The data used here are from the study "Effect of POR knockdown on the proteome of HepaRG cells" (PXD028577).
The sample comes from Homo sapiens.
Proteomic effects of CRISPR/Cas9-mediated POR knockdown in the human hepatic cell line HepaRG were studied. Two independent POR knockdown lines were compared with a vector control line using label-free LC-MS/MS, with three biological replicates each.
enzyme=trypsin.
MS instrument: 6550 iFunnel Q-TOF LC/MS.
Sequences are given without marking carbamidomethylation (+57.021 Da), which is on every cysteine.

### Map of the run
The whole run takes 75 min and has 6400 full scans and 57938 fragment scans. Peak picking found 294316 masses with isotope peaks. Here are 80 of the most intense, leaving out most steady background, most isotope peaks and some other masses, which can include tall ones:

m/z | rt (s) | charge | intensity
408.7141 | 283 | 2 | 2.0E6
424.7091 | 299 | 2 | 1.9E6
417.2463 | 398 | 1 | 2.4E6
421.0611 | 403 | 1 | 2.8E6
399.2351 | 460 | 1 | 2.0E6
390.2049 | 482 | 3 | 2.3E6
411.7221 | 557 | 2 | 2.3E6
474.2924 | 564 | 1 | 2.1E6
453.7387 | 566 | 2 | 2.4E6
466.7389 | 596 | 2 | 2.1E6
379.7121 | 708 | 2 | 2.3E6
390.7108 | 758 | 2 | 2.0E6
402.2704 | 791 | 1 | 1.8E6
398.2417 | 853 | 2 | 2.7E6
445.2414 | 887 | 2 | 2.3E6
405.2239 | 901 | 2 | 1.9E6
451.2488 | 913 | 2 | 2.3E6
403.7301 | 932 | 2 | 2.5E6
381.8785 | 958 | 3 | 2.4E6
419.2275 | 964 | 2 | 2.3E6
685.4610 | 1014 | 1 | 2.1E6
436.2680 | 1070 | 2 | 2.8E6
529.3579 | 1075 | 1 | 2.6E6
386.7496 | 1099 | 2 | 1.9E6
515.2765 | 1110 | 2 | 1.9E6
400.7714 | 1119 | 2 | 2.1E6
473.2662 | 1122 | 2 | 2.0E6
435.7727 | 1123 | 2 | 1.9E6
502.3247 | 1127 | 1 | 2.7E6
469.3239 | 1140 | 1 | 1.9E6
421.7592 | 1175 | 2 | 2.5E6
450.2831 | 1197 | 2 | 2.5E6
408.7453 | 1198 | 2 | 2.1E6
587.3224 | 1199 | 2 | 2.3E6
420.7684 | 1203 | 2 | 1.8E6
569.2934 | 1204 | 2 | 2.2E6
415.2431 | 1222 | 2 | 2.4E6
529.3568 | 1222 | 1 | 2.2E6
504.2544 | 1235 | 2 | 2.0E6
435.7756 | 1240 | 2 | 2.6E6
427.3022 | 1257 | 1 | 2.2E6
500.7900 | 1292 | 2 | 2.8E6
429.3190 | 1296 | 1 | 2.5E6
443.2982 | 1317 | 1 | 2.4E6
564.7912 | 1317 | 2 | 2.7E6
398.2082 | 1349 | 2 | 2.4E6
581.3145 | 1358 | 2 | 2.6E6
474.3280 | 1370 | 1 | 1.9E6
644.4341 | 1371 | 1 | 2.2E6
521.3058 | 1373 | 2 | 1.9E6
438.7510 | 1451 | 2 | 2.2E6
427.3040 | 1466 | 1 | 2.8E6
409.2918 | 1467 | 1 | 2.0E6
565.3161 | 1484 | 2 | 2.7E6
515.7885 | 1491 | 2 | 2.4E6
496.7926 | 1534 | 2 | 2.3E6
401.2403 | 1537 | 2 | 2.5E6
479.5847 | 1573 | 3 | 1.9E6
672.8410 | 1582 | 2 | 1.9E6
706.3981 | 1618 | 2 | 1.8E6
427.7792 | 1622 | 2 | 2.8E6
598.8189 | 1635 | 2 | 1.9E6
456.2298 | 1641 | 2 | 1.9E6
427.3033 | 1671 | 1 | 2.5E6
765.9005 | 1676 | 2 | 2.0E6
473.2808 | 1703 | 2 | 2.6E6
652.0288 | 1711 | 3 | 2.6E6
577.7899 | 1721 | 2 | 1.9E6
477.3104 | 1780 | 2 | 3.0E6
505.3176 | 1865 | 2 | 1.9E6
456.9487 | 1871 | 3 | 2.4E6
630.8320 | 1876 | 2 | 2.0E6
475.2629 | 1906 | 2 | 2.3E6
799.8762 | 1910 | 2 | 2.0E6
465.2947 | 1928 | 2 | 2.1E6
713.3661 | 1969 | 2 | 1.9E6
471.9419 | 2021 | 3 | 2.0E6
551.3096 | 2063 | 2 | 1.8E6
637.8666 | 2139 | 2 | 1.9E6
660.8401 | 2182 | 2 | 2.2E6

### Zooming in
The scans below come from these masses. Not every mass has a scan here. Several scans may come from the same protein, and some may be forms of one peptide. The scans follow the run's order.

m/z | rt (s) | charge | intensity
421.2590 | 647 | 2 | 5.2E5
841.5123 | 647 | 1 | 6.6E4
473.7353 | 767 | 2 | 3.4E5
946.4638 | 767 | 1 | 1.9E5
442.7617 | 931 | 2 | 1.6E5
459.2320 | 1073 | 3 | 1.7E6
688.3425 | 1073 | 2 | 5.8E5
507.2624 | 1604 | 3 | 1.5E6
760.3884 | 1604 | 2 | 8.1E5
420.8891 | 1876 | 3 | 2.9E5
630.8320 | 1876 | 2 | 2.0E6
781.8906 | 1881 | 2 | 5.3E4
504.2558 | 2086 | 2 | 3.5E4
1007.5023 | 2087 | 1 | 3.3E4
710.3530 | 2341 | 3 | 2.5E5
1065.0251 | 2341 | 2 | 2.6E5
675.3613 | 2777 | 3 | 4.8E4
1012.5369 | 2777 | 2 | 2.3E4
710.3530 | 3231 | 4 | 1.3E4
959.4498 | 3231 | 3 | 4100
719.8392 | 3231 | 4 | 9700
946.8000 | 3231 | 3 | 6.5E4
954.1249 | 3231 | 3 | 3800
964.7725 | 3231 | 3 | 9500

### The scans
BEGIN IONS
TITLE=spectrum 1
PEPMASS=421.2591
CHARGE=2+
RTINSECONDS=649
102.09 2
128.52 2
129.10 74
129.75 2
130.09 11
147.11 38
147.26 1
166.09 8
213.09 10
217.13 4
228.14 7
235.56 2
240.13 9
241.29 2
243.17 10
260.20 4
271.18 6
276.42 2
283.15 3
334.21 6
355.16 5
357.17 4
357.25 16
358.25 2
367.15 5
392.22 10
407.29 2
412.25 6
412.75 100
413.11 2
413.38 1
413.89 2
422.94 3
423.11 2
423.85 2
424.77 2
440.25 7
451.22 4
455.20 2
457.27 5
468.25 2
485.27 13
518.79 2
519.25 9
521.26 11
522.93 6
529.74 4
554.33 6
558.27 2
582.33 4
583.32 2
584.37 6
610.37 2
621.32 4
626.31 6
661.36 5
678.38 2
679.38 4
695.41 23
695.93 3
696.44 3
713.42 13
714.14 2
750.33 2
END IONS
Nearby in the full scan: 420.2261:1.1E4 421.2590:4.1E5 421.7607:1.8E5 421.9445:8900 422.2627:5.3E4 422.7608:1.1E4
Identified fragments: 147.11 y1, 260.20 y2, 357.25 y3, 584.37 y5, 713.42 y6, 485.27 b4, 582.33 b5, 695.41 b6, 129.10 y1-H2O, 130.09 y1-NH3, 243.17 y2-NH3, 240.13 b2-H2O, 355.16 b3-NH3, 468.25 b4-NH3, 283.15 b5-NH3++, 678.38 b6-NH3, 457.27 a4, 554.33 a5, 412.25 parent-H2O++, 412.75 parent-NH3++, 357.17 internal-ENI
Leading candidate: KENIPLK (99%)
Source protein: Liver carboxylesterase 1 (CES1, P23141) (or a close relative)

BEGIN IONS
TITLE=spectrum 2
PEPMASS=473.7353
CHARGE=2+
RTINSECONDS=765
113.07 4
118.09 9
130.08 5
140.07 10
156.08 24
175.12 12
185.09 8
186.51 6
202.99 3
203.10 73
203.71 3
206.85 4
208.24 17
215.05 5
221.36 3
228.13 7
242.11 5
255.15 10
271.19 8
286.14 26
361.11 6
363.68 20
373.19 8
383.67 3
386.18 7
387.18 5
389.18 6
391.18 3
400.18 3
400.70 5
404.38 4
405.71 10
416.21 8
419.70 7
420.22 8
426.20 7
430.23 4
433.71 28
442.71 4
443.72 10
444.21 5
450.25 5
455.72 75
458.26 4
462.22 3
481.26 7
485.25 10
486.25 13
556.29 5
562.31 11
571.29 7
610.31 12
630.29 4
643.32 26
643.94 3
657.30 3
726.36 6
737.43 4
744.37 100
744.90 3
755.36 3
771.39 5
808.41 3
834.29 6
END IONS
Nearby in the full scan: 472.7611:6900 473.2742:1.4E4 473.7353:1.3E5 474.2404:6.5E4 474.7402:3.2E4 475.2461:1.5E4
Identified fragments: 156.08 y1, 255.15 y2, 386.18 y3, 485.25 y4, 556.29 y5, 643.32 y6, 744.37 y7, 203.10 b2, 391.18 b4, 462.22 b5, 726.36 y7-H2O, 363.68 y7-H2O++, 185.09 b2-H2O, 286.14 b3-H2O, 444.21 b5-H2O, 389.18 internal-SAVM
Leading candidate: TTTSAVMVH (99%)
Source protein: Liver carboxylesterase 1 (CES1, P23141)

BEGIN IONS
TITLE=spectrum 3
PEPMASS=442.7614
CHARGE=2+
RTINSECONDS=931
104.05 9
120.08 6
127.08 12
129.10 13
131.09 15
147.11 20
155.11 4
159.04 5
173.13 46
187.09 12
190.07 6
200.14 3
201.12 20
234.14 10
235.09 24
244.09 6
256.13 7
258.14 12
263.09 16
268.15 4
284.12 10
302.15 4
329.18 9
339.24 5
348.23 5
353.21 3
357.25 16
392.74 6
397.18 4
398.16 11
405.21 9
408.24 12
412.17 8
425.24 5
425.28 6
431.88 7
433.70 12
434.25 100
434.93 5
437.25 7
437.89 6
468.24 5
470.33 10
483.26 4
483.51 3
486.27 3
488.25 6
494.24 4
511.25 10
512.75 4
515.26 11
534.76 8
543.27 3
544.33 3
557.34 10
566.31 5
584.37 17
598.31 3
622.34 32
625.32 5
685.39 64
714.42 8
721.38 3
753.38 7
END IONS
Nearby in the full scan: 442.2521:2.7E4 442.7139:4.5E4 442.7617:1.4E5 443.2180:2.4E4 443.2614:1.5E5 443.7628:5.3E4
Relative to scan 1, the neutral mass is about 43.00 Da heavier. The peaks in common include scan 1's y1, y3 and y5. Moved by the same mass: that scan's b5 to 625.32.
Identified fragments: 147.11 y1, 357.25 y3, 470.33 y4, 584.37 y5, 625.32 b5, 129.10 y1-H2O, 339.24 y3-H2O, 284.12 b2-NH3, 397.18 b3-H2O, 398.16 b3-NH3, 511.25 b4-NH3, 256.13 b4-NH3++, 721.38 b6-NH3, 434.25 parent-NH3++
Leading candidate: K(carb)ENIPLK (65%); alternatively (carb)-KENIPLK (20%)
Same sequence; the site is what is uncertain.
Source protein: Liver carboxylesterase 1 (CES1, P23141) (or a close relative)

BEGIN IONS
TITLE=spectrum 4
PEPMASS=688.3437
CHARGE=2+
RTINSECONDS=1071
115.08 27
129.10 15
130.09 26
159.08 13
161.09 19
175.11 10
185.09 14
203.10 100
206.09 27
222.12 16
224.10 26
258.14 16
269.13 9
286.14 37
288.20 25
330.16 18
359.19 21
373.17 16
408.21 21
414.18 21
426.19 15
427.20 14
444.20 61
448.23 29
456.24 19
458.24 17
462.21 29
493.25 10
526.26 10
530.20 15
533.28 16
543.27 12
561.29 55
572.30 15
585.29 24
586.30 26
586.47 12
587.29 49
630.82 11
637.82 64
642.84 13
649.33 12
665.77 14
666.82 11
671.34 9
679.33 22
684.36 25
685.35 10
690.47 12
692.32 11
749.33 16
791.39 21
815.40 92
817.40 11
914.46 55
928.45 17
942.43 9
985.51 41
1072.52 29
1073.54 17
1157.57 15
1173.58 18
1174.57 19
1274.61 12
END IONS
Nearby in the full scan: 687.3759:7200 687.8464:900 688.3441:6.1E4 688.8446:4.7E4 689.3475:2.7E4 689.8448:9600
Against scan 2, this peptide measures about 429.22 Da heavier. Recurring here: scan 2's b2 and b5. Moved by the same mass: that scan's y1 to 585.29 (y4 here), y2 to 684.36 (y5 here), y3 to 815.40 (y6 here), y4 to 914.46 (y7 here), y5 to 985.51 (y8 here).
Identified fragments: 175.11 y1, 288.20 y2, 448.23 y3, 585.29 y4, 684.36 y5, 815.40 y6, 408.21 y6++, 914.46 y7, 985.51 y8, 493.25 y8++, 1072.52 y9, 1173.58 y10, 587.29 y10++, 1274.61 y11, 637.82 y11++, 203.10 b2, 462.21 b5, 561.29 b6, 692.32 b7, 791.39 b8, 928.45 b9, 185.09 b2-H2O, 286.14 b3-H2O, 373.17 b4-H2O, 444.20 b5-H2O, 543.27 b6-H2O, 679.33 parent-H2O++, 159.08 internal-SA, 258.14 internal-SAV, 359.19 internal-TSAV
Leading candidate: TTTSAVMVHCLR (99%)
Source protein: Liver carboxylesterase 1 (CES1, P23141)

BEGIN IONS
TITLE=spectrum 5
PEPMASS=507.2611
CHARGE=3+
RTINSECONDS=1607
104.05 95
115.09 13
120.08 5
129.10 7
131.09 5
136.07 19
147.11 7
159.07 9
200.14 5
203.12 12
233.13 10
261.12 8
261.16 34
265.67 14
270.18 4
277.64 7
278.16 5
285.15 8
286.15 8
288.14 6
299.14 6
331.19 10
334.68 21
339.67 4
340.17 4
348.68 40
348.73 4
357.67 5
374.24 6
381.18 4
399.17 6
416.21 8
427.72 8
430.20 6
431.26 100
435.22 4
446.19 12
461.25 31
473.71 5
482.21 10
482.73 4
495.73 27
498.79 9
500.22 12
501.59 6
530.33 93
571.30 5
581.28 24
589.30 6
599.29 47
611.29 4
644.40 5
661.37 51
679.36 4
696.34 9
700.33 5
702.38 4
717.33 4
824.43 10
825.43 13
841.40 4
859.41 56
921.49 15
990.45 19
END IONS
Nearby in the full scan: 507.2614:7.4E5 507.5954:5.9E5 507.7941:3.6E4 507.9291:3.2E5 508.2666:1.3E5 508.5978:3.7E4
Identified fragments: 147.11 y1, 261.16 y2, 374.24 y3, 431.26 y4, 530.33 y5, 265.67 y5++, 661.37 y6, 331.19 y6++, 824.43 y7, 921.49 y8, 461.25 y8++, 399.17 b3, 500.22 b4, 599.29 b5, 696.34 b6, 348.68 b6++, 859.41 b7, 430.20 b7++, 990.45 b8, 495.73 b8++, 129.10 y1-H2O, 482.21 b4-H2O, 581.28 b5-H2O, 339.67 b6-H2O++, 340.17 b6-NH3++, 841.40 b7-H2O, 571.30 a5, 501.59 parent-NH3+++, 233.13 internal-PY-CO, 261.12 internal-PY, 270.18 internal-VGI, 285.15 internal-GIN, 288.14 internal-MVG, 104.05 imm. M, 120.08 imm. F, 136.07 imm. Y
Leading candidate: NFHTVPYMVGINK (99%)
Source protein: Liver carboxylesterase 1 (CES1, P23141)

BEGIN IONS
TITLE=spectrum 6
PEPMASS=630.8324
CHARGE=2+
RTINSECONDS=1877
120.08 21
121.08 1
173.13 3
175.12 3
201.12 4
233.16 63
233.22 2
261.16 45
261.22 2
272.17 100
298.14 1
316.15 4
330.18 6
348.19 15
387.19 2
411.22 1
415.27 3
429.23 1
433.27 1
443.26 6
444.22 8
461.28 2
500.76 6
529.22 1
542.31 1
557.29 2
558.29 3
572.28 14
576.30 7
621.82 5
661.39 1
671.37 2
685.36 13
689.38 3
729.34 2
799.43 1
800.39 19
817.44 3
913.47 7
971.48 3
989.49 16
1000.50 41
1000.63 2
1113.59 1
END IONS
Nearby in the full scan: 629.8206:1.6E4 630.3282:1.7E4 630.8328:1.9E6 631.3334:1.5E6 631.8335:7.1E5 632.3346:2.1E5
Identified fragments: 175.12 y1, 272.17 y2, 387.19 y3, 444.22 y4, 572.28 y5, 685.36 y6, 800.39 y7, 913.47 y8, 1000.50 y9, 500.76 y9++, 1113.59 y10, 557.29 y10++, 261.16 b2, 348.19 b3, 461.28 b4, 576.30 b5, 689.38 b6, 817.44 b7, 989.49 b9, 330.18 b3-H2O, 443.26 b4-H2O, 558.29 b5-H2O, 671.37 b6-H2O, 799.43 b7-H2O, 971.48 b9-H2O, 233.16 a2, 661.39 a6, 621.82 parent-H2O++, 173.13 internal-LS-CO, 201.12 internal-LS, 298.14 internal-SLD-H2O, 316.15 internal-SLD, 429.23 internal-LSLD, 120.08 imm. F, 121.08 imm. F isotope
Leading candidate: FLSLDLQGDPR (99%)
Source protein: Liver carboxylesterase 1 (CES1, P23141)

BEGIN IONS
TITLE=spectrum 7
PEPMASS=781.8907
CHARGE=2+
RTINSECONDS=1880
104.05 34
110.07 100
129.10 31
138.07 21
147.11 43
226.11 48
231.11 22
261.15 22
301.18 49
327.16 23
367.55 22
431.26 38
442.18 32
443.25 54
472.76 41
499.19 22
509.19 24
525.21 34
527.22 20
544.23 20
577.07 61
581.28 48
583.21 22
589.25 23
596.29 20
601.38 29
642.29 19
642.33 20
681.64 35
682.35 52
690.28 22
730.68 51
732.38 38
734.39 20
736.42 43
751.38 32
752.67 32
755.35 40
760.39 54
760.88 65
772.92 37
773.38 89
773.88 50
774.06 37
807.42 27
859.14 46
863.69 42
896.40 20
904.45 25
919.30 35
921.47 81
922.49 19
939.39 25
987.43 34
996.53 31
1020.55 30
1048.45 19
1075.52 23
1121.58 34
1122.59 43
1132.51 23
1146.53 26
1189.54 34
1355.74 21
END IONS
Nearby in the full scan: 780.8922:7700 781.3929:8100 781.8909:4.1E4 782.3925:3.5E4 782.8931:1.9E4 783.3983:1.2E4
Identified fragments: 147.11 y1, 261.15 y2, 431.26 y4, 921.47 y8, 1020.55 y9, 1121.58 y10, 442.18 b3, 642.29 b5, 1132.51 b9, 1189.54 b10, 807.42 y7-NH3, 904.45 y8-NH3, 525.21 b4-H2O, 773.38 parent-NH3++, 104.05 imm. M, 110.07 imm. H
Leading candidate: (carb)-NFHTVPYMVGINK (45%)
Source protein: Liver carboxylesterase 1 (CES1, P23141), if the peptide is right

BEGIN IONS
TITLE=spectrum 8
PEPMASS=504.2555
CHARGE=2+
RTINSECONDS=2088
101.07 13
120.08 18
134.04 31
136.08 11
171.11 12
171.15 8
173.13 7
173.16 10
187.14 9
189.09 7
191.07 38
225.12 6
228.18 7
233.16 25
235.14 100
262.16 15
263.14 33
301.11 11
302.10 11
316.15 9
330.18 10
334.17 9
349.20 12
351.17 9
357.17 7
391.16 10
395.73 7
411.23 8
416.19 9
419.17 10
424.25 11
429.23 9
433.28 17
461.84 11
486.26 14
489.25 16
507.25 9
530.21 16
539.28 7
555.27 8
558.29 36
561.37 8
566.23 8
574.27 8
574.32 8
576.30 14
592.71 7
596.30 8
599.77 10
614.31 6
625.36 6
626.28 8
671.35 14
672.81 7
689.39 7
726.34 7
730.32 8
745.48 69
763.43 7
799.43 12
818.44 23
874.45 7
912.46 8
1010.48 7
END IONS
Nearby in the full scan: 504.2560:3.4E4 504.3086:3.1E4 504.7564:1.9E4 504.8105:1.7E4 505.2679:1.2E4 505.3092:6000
Against scan 6, this peptide measures about 253.15 Da lighter. Recurring here: that scan's b5 and b6. Moved by the same mass: scan 6's y3 to 134.04 (y1 here), y4 to 191.07 (y2 here).
Identified fragments: 134.04 y1, 191.07 y2, 576.30 b5, 689.39 b6, 874.45 b8, 301.11 y3-H2O, 302.10 y3-NH3, 530.21 y5-NH3, 730.32 y7-NH3, 330.18 b3-H2O, 558.29 b5-H2O, 799.43 b7-H2O, 233.16 a2, 357.17 internal-DLQ, 429.23 internal-LSLD, 101.07 imm. Q, 120.08 imm. F
Leading candidate: FLSLDLQGD (98%)
Source protein: Liver carboxylesterase 1 (CES1, P23141)

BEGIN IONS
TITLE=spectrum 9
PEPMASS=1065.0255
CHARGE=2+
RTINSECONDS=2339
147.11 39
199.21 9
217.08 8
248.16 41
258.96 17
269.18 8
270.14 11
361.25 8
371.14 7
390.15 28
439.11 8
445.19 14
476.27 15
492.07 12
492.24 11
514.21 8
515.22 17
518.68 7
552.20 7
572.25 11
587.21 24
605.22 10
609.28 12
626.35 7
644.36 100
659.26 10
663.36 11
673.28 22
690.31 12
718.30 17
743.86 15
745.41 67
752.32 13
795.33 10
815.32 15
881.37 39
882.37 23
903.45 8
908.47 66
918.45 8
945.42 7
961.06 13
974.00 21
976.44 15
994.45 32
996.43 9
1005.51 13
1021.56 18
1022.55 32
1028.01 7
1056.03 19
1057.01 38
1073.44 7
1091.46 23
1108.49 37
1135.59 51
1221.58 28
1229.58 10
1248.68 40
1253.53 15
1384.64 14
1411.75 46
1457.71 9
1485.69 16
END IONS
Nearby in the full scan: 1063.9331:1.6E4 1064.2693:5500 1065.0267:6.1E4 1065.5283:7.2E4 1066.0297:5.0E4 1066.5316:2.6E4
Identified fragments: 147.11 y1, 248.16 y2, 361.25 y3, 476.27 y4, 644.36 y6, 745.41 y7, 908.47 y8, 1021.56 y9, 1135.59 y10, 1248.68 y11, 1411.75 y12, 445.19 b4, 605.22 b5, 718.30 b6, 881.37 b7, 994.45 b8, 1108.49 b9, 1221.58 b10, 1384.64 b11, 1485.69 b12, 626.35 y6-H2O, 587.21 b5-H2O, 976.44 b8-H2O, 1091.46 b9-NH3, 690.31 a6, 1056.03 parent-H2O++, 217.08 internal-SE, 492.24 internal-NIYT
Leading candidate: LSEDCLYLNIYTPADLTK (99%)
Source protein: Liver carboxylesterase 1 (CES1, P23141) (or a close relative)

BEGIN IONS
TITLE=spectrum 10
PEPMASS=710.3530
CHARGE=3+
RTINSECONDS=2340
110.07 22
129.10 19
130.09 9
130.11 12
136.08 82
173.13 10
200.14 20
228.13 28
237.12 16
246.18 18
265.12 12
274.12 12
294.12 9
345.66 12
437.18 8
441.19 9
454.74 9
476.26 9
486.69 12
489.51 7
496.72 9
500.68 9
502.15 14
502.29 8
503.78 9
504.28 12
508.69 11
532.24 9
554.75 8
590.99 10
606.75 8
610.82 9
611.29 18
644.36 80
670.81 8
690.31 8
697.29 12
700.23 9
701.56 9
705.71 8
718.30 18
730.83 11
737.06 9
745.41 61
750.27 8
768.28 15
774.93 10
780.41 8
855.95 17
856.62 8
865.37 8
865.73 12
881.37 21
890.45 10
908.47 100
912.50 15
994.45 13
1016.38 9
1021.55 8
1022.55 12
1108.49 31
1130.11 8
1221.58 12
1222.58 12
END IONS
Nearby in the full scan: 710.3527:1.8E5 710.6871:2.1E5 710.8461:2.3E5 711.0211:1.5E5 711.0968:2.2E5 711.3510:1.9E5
The same neutral mass as scan 9, in a different charge state and at about the same time. Shared peaks include that scan's b8, b9, b10, y4, y6, y7, y8 and y9.
Identified fragments: 476.26 y4, 644.36 y6, 745.41 y7, 908.47 y8, 454.74 y8++, 1021.55 y9, 718.30 b6, 881.37 b7, 994.45 b8, 1108.49 b9, 1221.58 b10, 129.10 y1-H2O, 130.09 y1-NH3, 890.45 y8-H2O, 173.13 a2, 690.31 a6, 228.13 internal-LN, 237.12 internal-YT-CO, 265.12 internal-YT, 274.12 internal-CL, 437.18 internal-CLY, 504.28 internal-LYLN, 136.08 imm. Y, 1222.58 b10 isotope
Leading candidate: LSEDCLYLNIYTPADLTK (90%)
Source protein: Liver carboxylesterase 1 (CES1, P23141) (or a close relative)

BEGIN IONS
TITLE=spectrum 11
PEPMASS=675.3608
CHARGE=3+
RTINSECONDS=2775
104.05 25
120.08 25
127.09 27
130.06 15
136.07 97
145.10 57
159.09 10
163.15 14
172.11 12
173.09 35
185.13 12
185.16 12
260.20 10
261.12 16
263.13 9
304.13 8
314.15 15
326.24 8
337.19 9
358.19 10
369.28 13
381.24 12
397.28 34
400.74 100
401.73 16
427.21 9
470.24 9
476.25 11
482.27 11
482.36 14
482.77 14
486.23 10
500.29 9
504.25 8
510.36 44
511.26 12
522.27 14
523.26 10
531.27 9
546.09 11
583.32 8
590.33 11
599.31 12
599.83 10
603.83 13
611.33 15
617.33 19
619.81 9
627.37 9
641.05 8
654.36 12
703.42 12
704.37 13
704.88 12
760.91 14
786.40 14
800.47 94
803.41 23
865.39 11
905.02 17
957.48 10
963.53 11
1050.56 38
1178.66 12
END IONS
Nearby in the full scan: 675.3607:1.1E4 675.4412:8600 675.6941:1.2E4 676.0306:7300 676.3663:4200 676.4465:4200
Identified fragments: 590.33 y5, 703.42 y6, 800.47 y7, 400.74 y7++, 963.53 y8, 482.27 y8++, 1050.56 y9, 611.33 y10++, 704.37 y11++, 760.91 y12++, 173.09 b2, 304.13 b3, 504.25 b5, 617.33 b6, 803.41 b7, 531.27 b9++, 486.23 b5-H2O, 599.31 b6-H2O, 957.48 b8-NH3, 522.27 b9-H2O++, 145.10 a2, 476.25 a5, 185.13 internal-IA, 261.12 internal-YP, 470.24 internal-PLVC, 654.36 internal-PLVCIA, 104.05 imm. M, 136.07 imm. Y, 159.09 imm. W
Leading candidate: TAMSLLWK(carb)SYPLVCIAK (90%)
Source protein: Liver carboxylesterase 1 (CES1, P23141)

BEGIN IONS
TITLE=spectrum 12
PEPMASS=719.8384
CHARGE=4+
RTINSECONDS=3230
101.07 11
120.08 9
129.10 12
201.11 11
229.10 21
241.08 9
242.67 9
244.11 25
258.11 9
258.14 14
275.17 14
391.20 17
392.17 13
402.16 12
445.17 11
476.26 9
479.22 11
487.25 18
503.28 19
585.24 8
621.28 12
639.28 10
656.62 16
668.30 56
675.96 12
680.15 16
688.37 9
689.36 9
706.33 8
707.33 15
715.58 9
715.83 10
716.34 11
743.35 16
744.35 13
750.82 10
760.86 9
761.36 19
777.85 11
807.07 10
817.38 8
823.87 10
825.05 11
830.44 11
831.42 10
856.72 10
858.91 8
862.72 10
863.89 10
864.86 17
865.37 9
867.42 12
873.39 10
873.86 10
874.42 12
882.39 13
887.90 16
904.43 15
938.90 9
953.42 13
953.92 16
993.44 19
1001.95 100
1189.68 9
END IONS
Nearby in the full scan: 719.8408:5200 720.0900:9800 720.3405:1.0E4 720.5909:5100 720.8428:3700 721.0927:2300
Identified fragments: 275.17 y2, 503.28 y4, 688.37 y6, 823.87 y14++, 887.90 y15++, 953.42 y16++, 1001.95 y17++, 258.11 b2, 761.36 b6, 129.10 y1-H2O, 258.14 y2-NH3, 993.44 y17-NH3++, 241.08 b2-NH3, 445.17 b4-NH3, 743.35 b6-H2O, 101.07 a1, 715.58 parent-NH3++++, 120.08 imm. F, 953.92 y16++ isotope
Leading candidate: QEFGWLIPMQLMSYPLSEGQLDQK plus a potassium ion in place of a proton (+37.956 Da), site not determined (40%)
Source protein: Liver carboxylesterase 1 (CES1, P23141), if the peptide is right

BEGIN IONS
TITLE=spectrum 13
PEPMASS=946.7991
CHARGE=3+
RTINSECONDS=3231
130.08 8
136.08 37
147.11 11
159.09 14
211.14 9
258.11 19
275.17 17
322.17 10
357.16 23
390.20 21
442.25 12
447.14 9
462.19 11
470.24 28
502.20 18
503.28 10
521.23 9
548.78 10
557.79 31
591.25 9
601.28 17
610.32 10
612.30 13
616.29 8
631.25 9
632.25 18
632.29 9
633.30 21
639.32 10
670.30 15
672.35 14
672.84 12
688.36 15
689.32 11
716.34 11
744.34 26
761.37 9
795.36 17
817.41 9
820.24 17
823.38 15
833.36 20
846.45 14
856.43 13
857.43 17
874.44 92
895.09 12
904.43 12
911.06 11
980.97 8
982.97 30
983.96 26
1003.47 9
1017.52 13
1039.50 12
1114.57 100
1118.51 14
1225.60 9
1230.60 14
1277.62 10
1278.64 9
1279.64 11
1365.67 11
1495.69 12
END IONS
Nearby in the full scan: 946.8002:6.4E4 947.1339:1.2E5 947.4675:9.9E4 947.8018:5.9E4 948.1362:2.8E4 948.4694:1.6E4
Identified fragments: 147.11 y1, 275.17 y2, 390.20 y3, 503.28 y4, 688.36 y6, 817.41 y7, 904.43 y8, 1017.52 y9, 1114.57 y10, 557.79 y10++, 1277.62 y11, 639.32 y11++, 1495.69 y13, 982.97 y17++, 1039.50 y18++, 258.11 b2, 462.19 b4, 761.37 b6, 874.44 b7, 1230.60 b10, 130.08 y1-NH3, 548.78 y10-H2O++, 631.25 b5-NH3, 744.34 b6-NH3, 856.43 b7-H2O, 857.43 b7-NH3, 846.45 a7, 211.14 internal-IP, 357.16 internal-PMQ, 470.24 internal-IPMQ, 601.28 internal-PMQLM, 612.30 internal-PLSEGQ, 136.08 imm. Y, 159.09 imm. W
Leading candidate: QEFGWLIPMQLMSYPLSEGQLDQK (99%)
Source protein: Liver carboxylesterase 1 (CES1, P23141)

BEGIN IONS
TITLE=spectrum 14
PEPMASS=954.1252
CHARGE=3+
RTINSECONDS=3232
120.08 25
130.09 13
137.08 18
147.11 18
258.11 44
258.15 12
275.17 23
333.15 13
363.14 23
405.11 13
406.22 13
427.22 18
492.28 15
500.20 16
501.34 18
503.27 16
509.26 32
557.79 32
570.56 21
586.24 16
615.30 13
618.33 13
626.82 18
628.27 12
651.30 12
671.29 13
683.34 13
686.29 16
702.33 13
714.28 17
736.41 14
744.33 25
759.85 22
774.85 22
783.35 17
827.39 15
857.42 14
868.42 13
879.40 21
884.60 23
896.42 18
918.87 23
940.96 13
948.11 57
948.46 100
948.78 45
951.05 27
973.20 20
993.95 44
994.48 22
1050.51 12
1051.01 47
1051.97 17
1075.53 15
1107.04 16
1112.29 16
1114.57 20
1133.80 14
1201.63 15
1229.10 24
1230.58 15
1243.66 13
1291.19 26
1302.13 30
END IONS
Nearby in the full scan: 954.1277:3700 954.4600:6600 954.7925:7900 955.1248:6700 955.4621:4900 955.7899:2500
Identified fragments: none
Leading candidate: unidentified

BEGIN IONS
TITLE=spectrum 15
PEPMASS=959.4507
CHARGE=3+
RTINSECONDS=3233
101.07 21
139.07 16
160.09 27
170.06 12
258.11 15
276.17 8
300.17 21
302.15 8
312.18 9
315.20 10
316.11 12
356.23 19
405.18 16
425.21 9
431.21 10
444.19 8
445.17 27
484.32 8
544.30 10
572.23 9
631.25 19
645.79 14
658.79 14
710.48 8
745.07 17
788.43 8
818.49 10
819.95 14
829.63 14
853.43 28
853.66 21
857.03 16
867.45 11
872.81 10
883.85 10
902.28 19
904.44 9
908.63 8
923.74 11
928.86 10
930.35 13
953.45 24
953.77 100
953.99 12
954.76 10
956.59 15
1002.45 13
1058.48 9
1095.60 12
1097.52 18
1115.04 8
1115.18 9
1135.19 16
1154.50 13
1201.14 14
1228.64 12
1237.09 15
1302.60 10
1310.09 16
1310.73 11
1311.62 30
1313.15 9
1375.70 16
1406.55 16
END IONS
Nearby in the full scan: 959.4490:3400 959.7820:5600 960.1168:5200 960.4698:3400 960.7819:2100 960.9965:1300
Identified fragments: 1058.48 y18++, 1115.04 y19++, 258.11 b2, 405.18 b3, 444.19 b4-H2O, 445.17 b4-NH3, 631.25 b5-NH3, 101.07 a1, 953.77 parent-NH3+++
Leading candidate: QEFGWLIPMQLMSYPLSEGQLDQK, carrying a potassium ion in place of a proton (+37.956 Da) at an undetermined site (30%)
Source protein: Liver carboxylesterase 1 (CES1, P23141), if the peptide is right

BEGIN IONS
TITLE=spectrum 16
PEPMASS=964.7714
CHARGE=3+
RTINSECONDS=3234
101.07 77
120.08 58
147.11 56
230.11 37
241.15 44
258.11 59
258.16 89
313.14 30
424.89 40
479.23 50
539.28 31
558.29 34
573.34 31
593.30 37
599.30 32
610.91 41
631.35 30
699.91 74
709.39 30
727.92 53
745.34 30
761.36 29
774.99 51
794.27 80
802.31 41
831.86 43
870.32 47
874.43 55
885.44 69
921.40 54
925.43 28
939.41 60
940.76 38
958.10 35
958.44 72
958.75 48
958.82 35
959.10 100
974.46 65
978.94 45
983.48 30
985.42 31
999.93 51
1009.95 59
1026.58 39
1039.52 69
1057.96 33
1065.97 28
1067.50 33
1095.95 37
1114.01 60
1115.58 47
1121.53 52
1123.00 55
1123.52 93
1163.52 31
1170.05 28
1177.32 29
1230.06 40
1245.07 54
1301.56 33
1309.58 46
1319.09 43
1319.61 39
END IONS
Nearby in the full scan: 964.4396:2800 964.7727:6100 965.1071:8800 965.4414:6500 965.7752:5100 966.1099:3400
Identified fragments: none
Leading candidate: unknown

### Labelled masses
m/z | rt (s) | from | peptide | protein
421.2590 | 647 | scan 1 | KENIPLK | CES1 (or a close relative)
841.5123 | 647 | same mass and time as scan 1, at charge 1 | KENIPLK | CES1 (or a close relative)
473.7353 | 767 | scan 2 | TTTSAVMVH | CES1
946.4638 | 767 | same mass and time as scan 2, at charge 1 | TTTSAVMVH | CES1
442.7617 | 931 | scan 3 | K(carb)ENIPLK (site uncertain) | CES1 (or a close relative)
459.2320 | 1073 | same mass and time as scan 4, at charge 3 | TTTSAVMVHCLR | CES1
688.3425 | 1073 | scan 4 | TTTSAVMVHCLR | CES1
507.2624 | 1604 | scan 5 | NFHTVPYMVGINK | CES1
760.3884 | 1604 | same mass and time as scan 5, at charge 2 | NFHTVPYMVGINK | CES1
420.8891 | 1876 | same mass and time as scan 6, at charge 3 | FLSLDLQGDPR | CES1
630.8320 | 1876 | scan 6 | FLSLDLQGDPR | CES1
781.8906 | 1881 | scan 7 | (carb)-NFHTVPYMVGINK (only a guess) | CES1, if the peptide is right
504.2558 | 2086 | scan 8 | FLSLDLQGD | CES1
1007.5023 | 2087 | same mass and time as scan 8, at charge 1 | FLSLDLQGD | CES1
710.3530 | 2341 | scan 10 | LSEDCLYLNIYTPADLTK | CES1 (or a close relative)
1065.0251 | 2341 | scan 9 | LSEDCLYLNIYTPADLTK | CES1 (or a close relative)
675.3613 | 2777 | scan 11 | TAMSLLWK(carb)SYPLVCIAK | CES1
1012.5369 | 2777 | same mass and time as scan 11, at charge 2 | TAMSLLWK(carb)SYPLVCIAK | CES1
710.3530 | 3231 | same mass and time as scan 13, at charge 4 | QEFGWLIPMQLMSYPLSEGQLDQK | CES1
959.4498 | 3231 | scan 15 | QEFGWLIPMQLMSYPLSEGQLDQK + a potassium ion in place of a proton (+37.956 Da) (site open) (only a guess) | CES1, if the peptide is right
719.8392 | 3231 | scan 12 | QEFGWLIPMQLMSYPLSEGQLDQK, carrying a potassium ion in place of a proton (+37.956 Da) at an undetermined site (only a guess) | CES1, if the peptide is right
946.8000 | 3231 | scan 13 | QEFGWLIPMQLMSYPLSEGQLDQK | CES1
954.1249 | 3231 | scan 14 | unknown | -
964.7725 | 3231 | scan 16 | unknown | -

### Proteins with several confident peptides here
- Scans 1, 2, 3, 4, 5, 6, 8, 9, 10, 11 and 13: 9 peptides of Liver carboxylesterase 1 (CES1, P23141). These scans cover residues 105-129, 276-287, 303-313 and 340-393 of its 567 residues. 2 of the peptides could also come from a close relative. Scans 7, 12 and 15 may belong here too.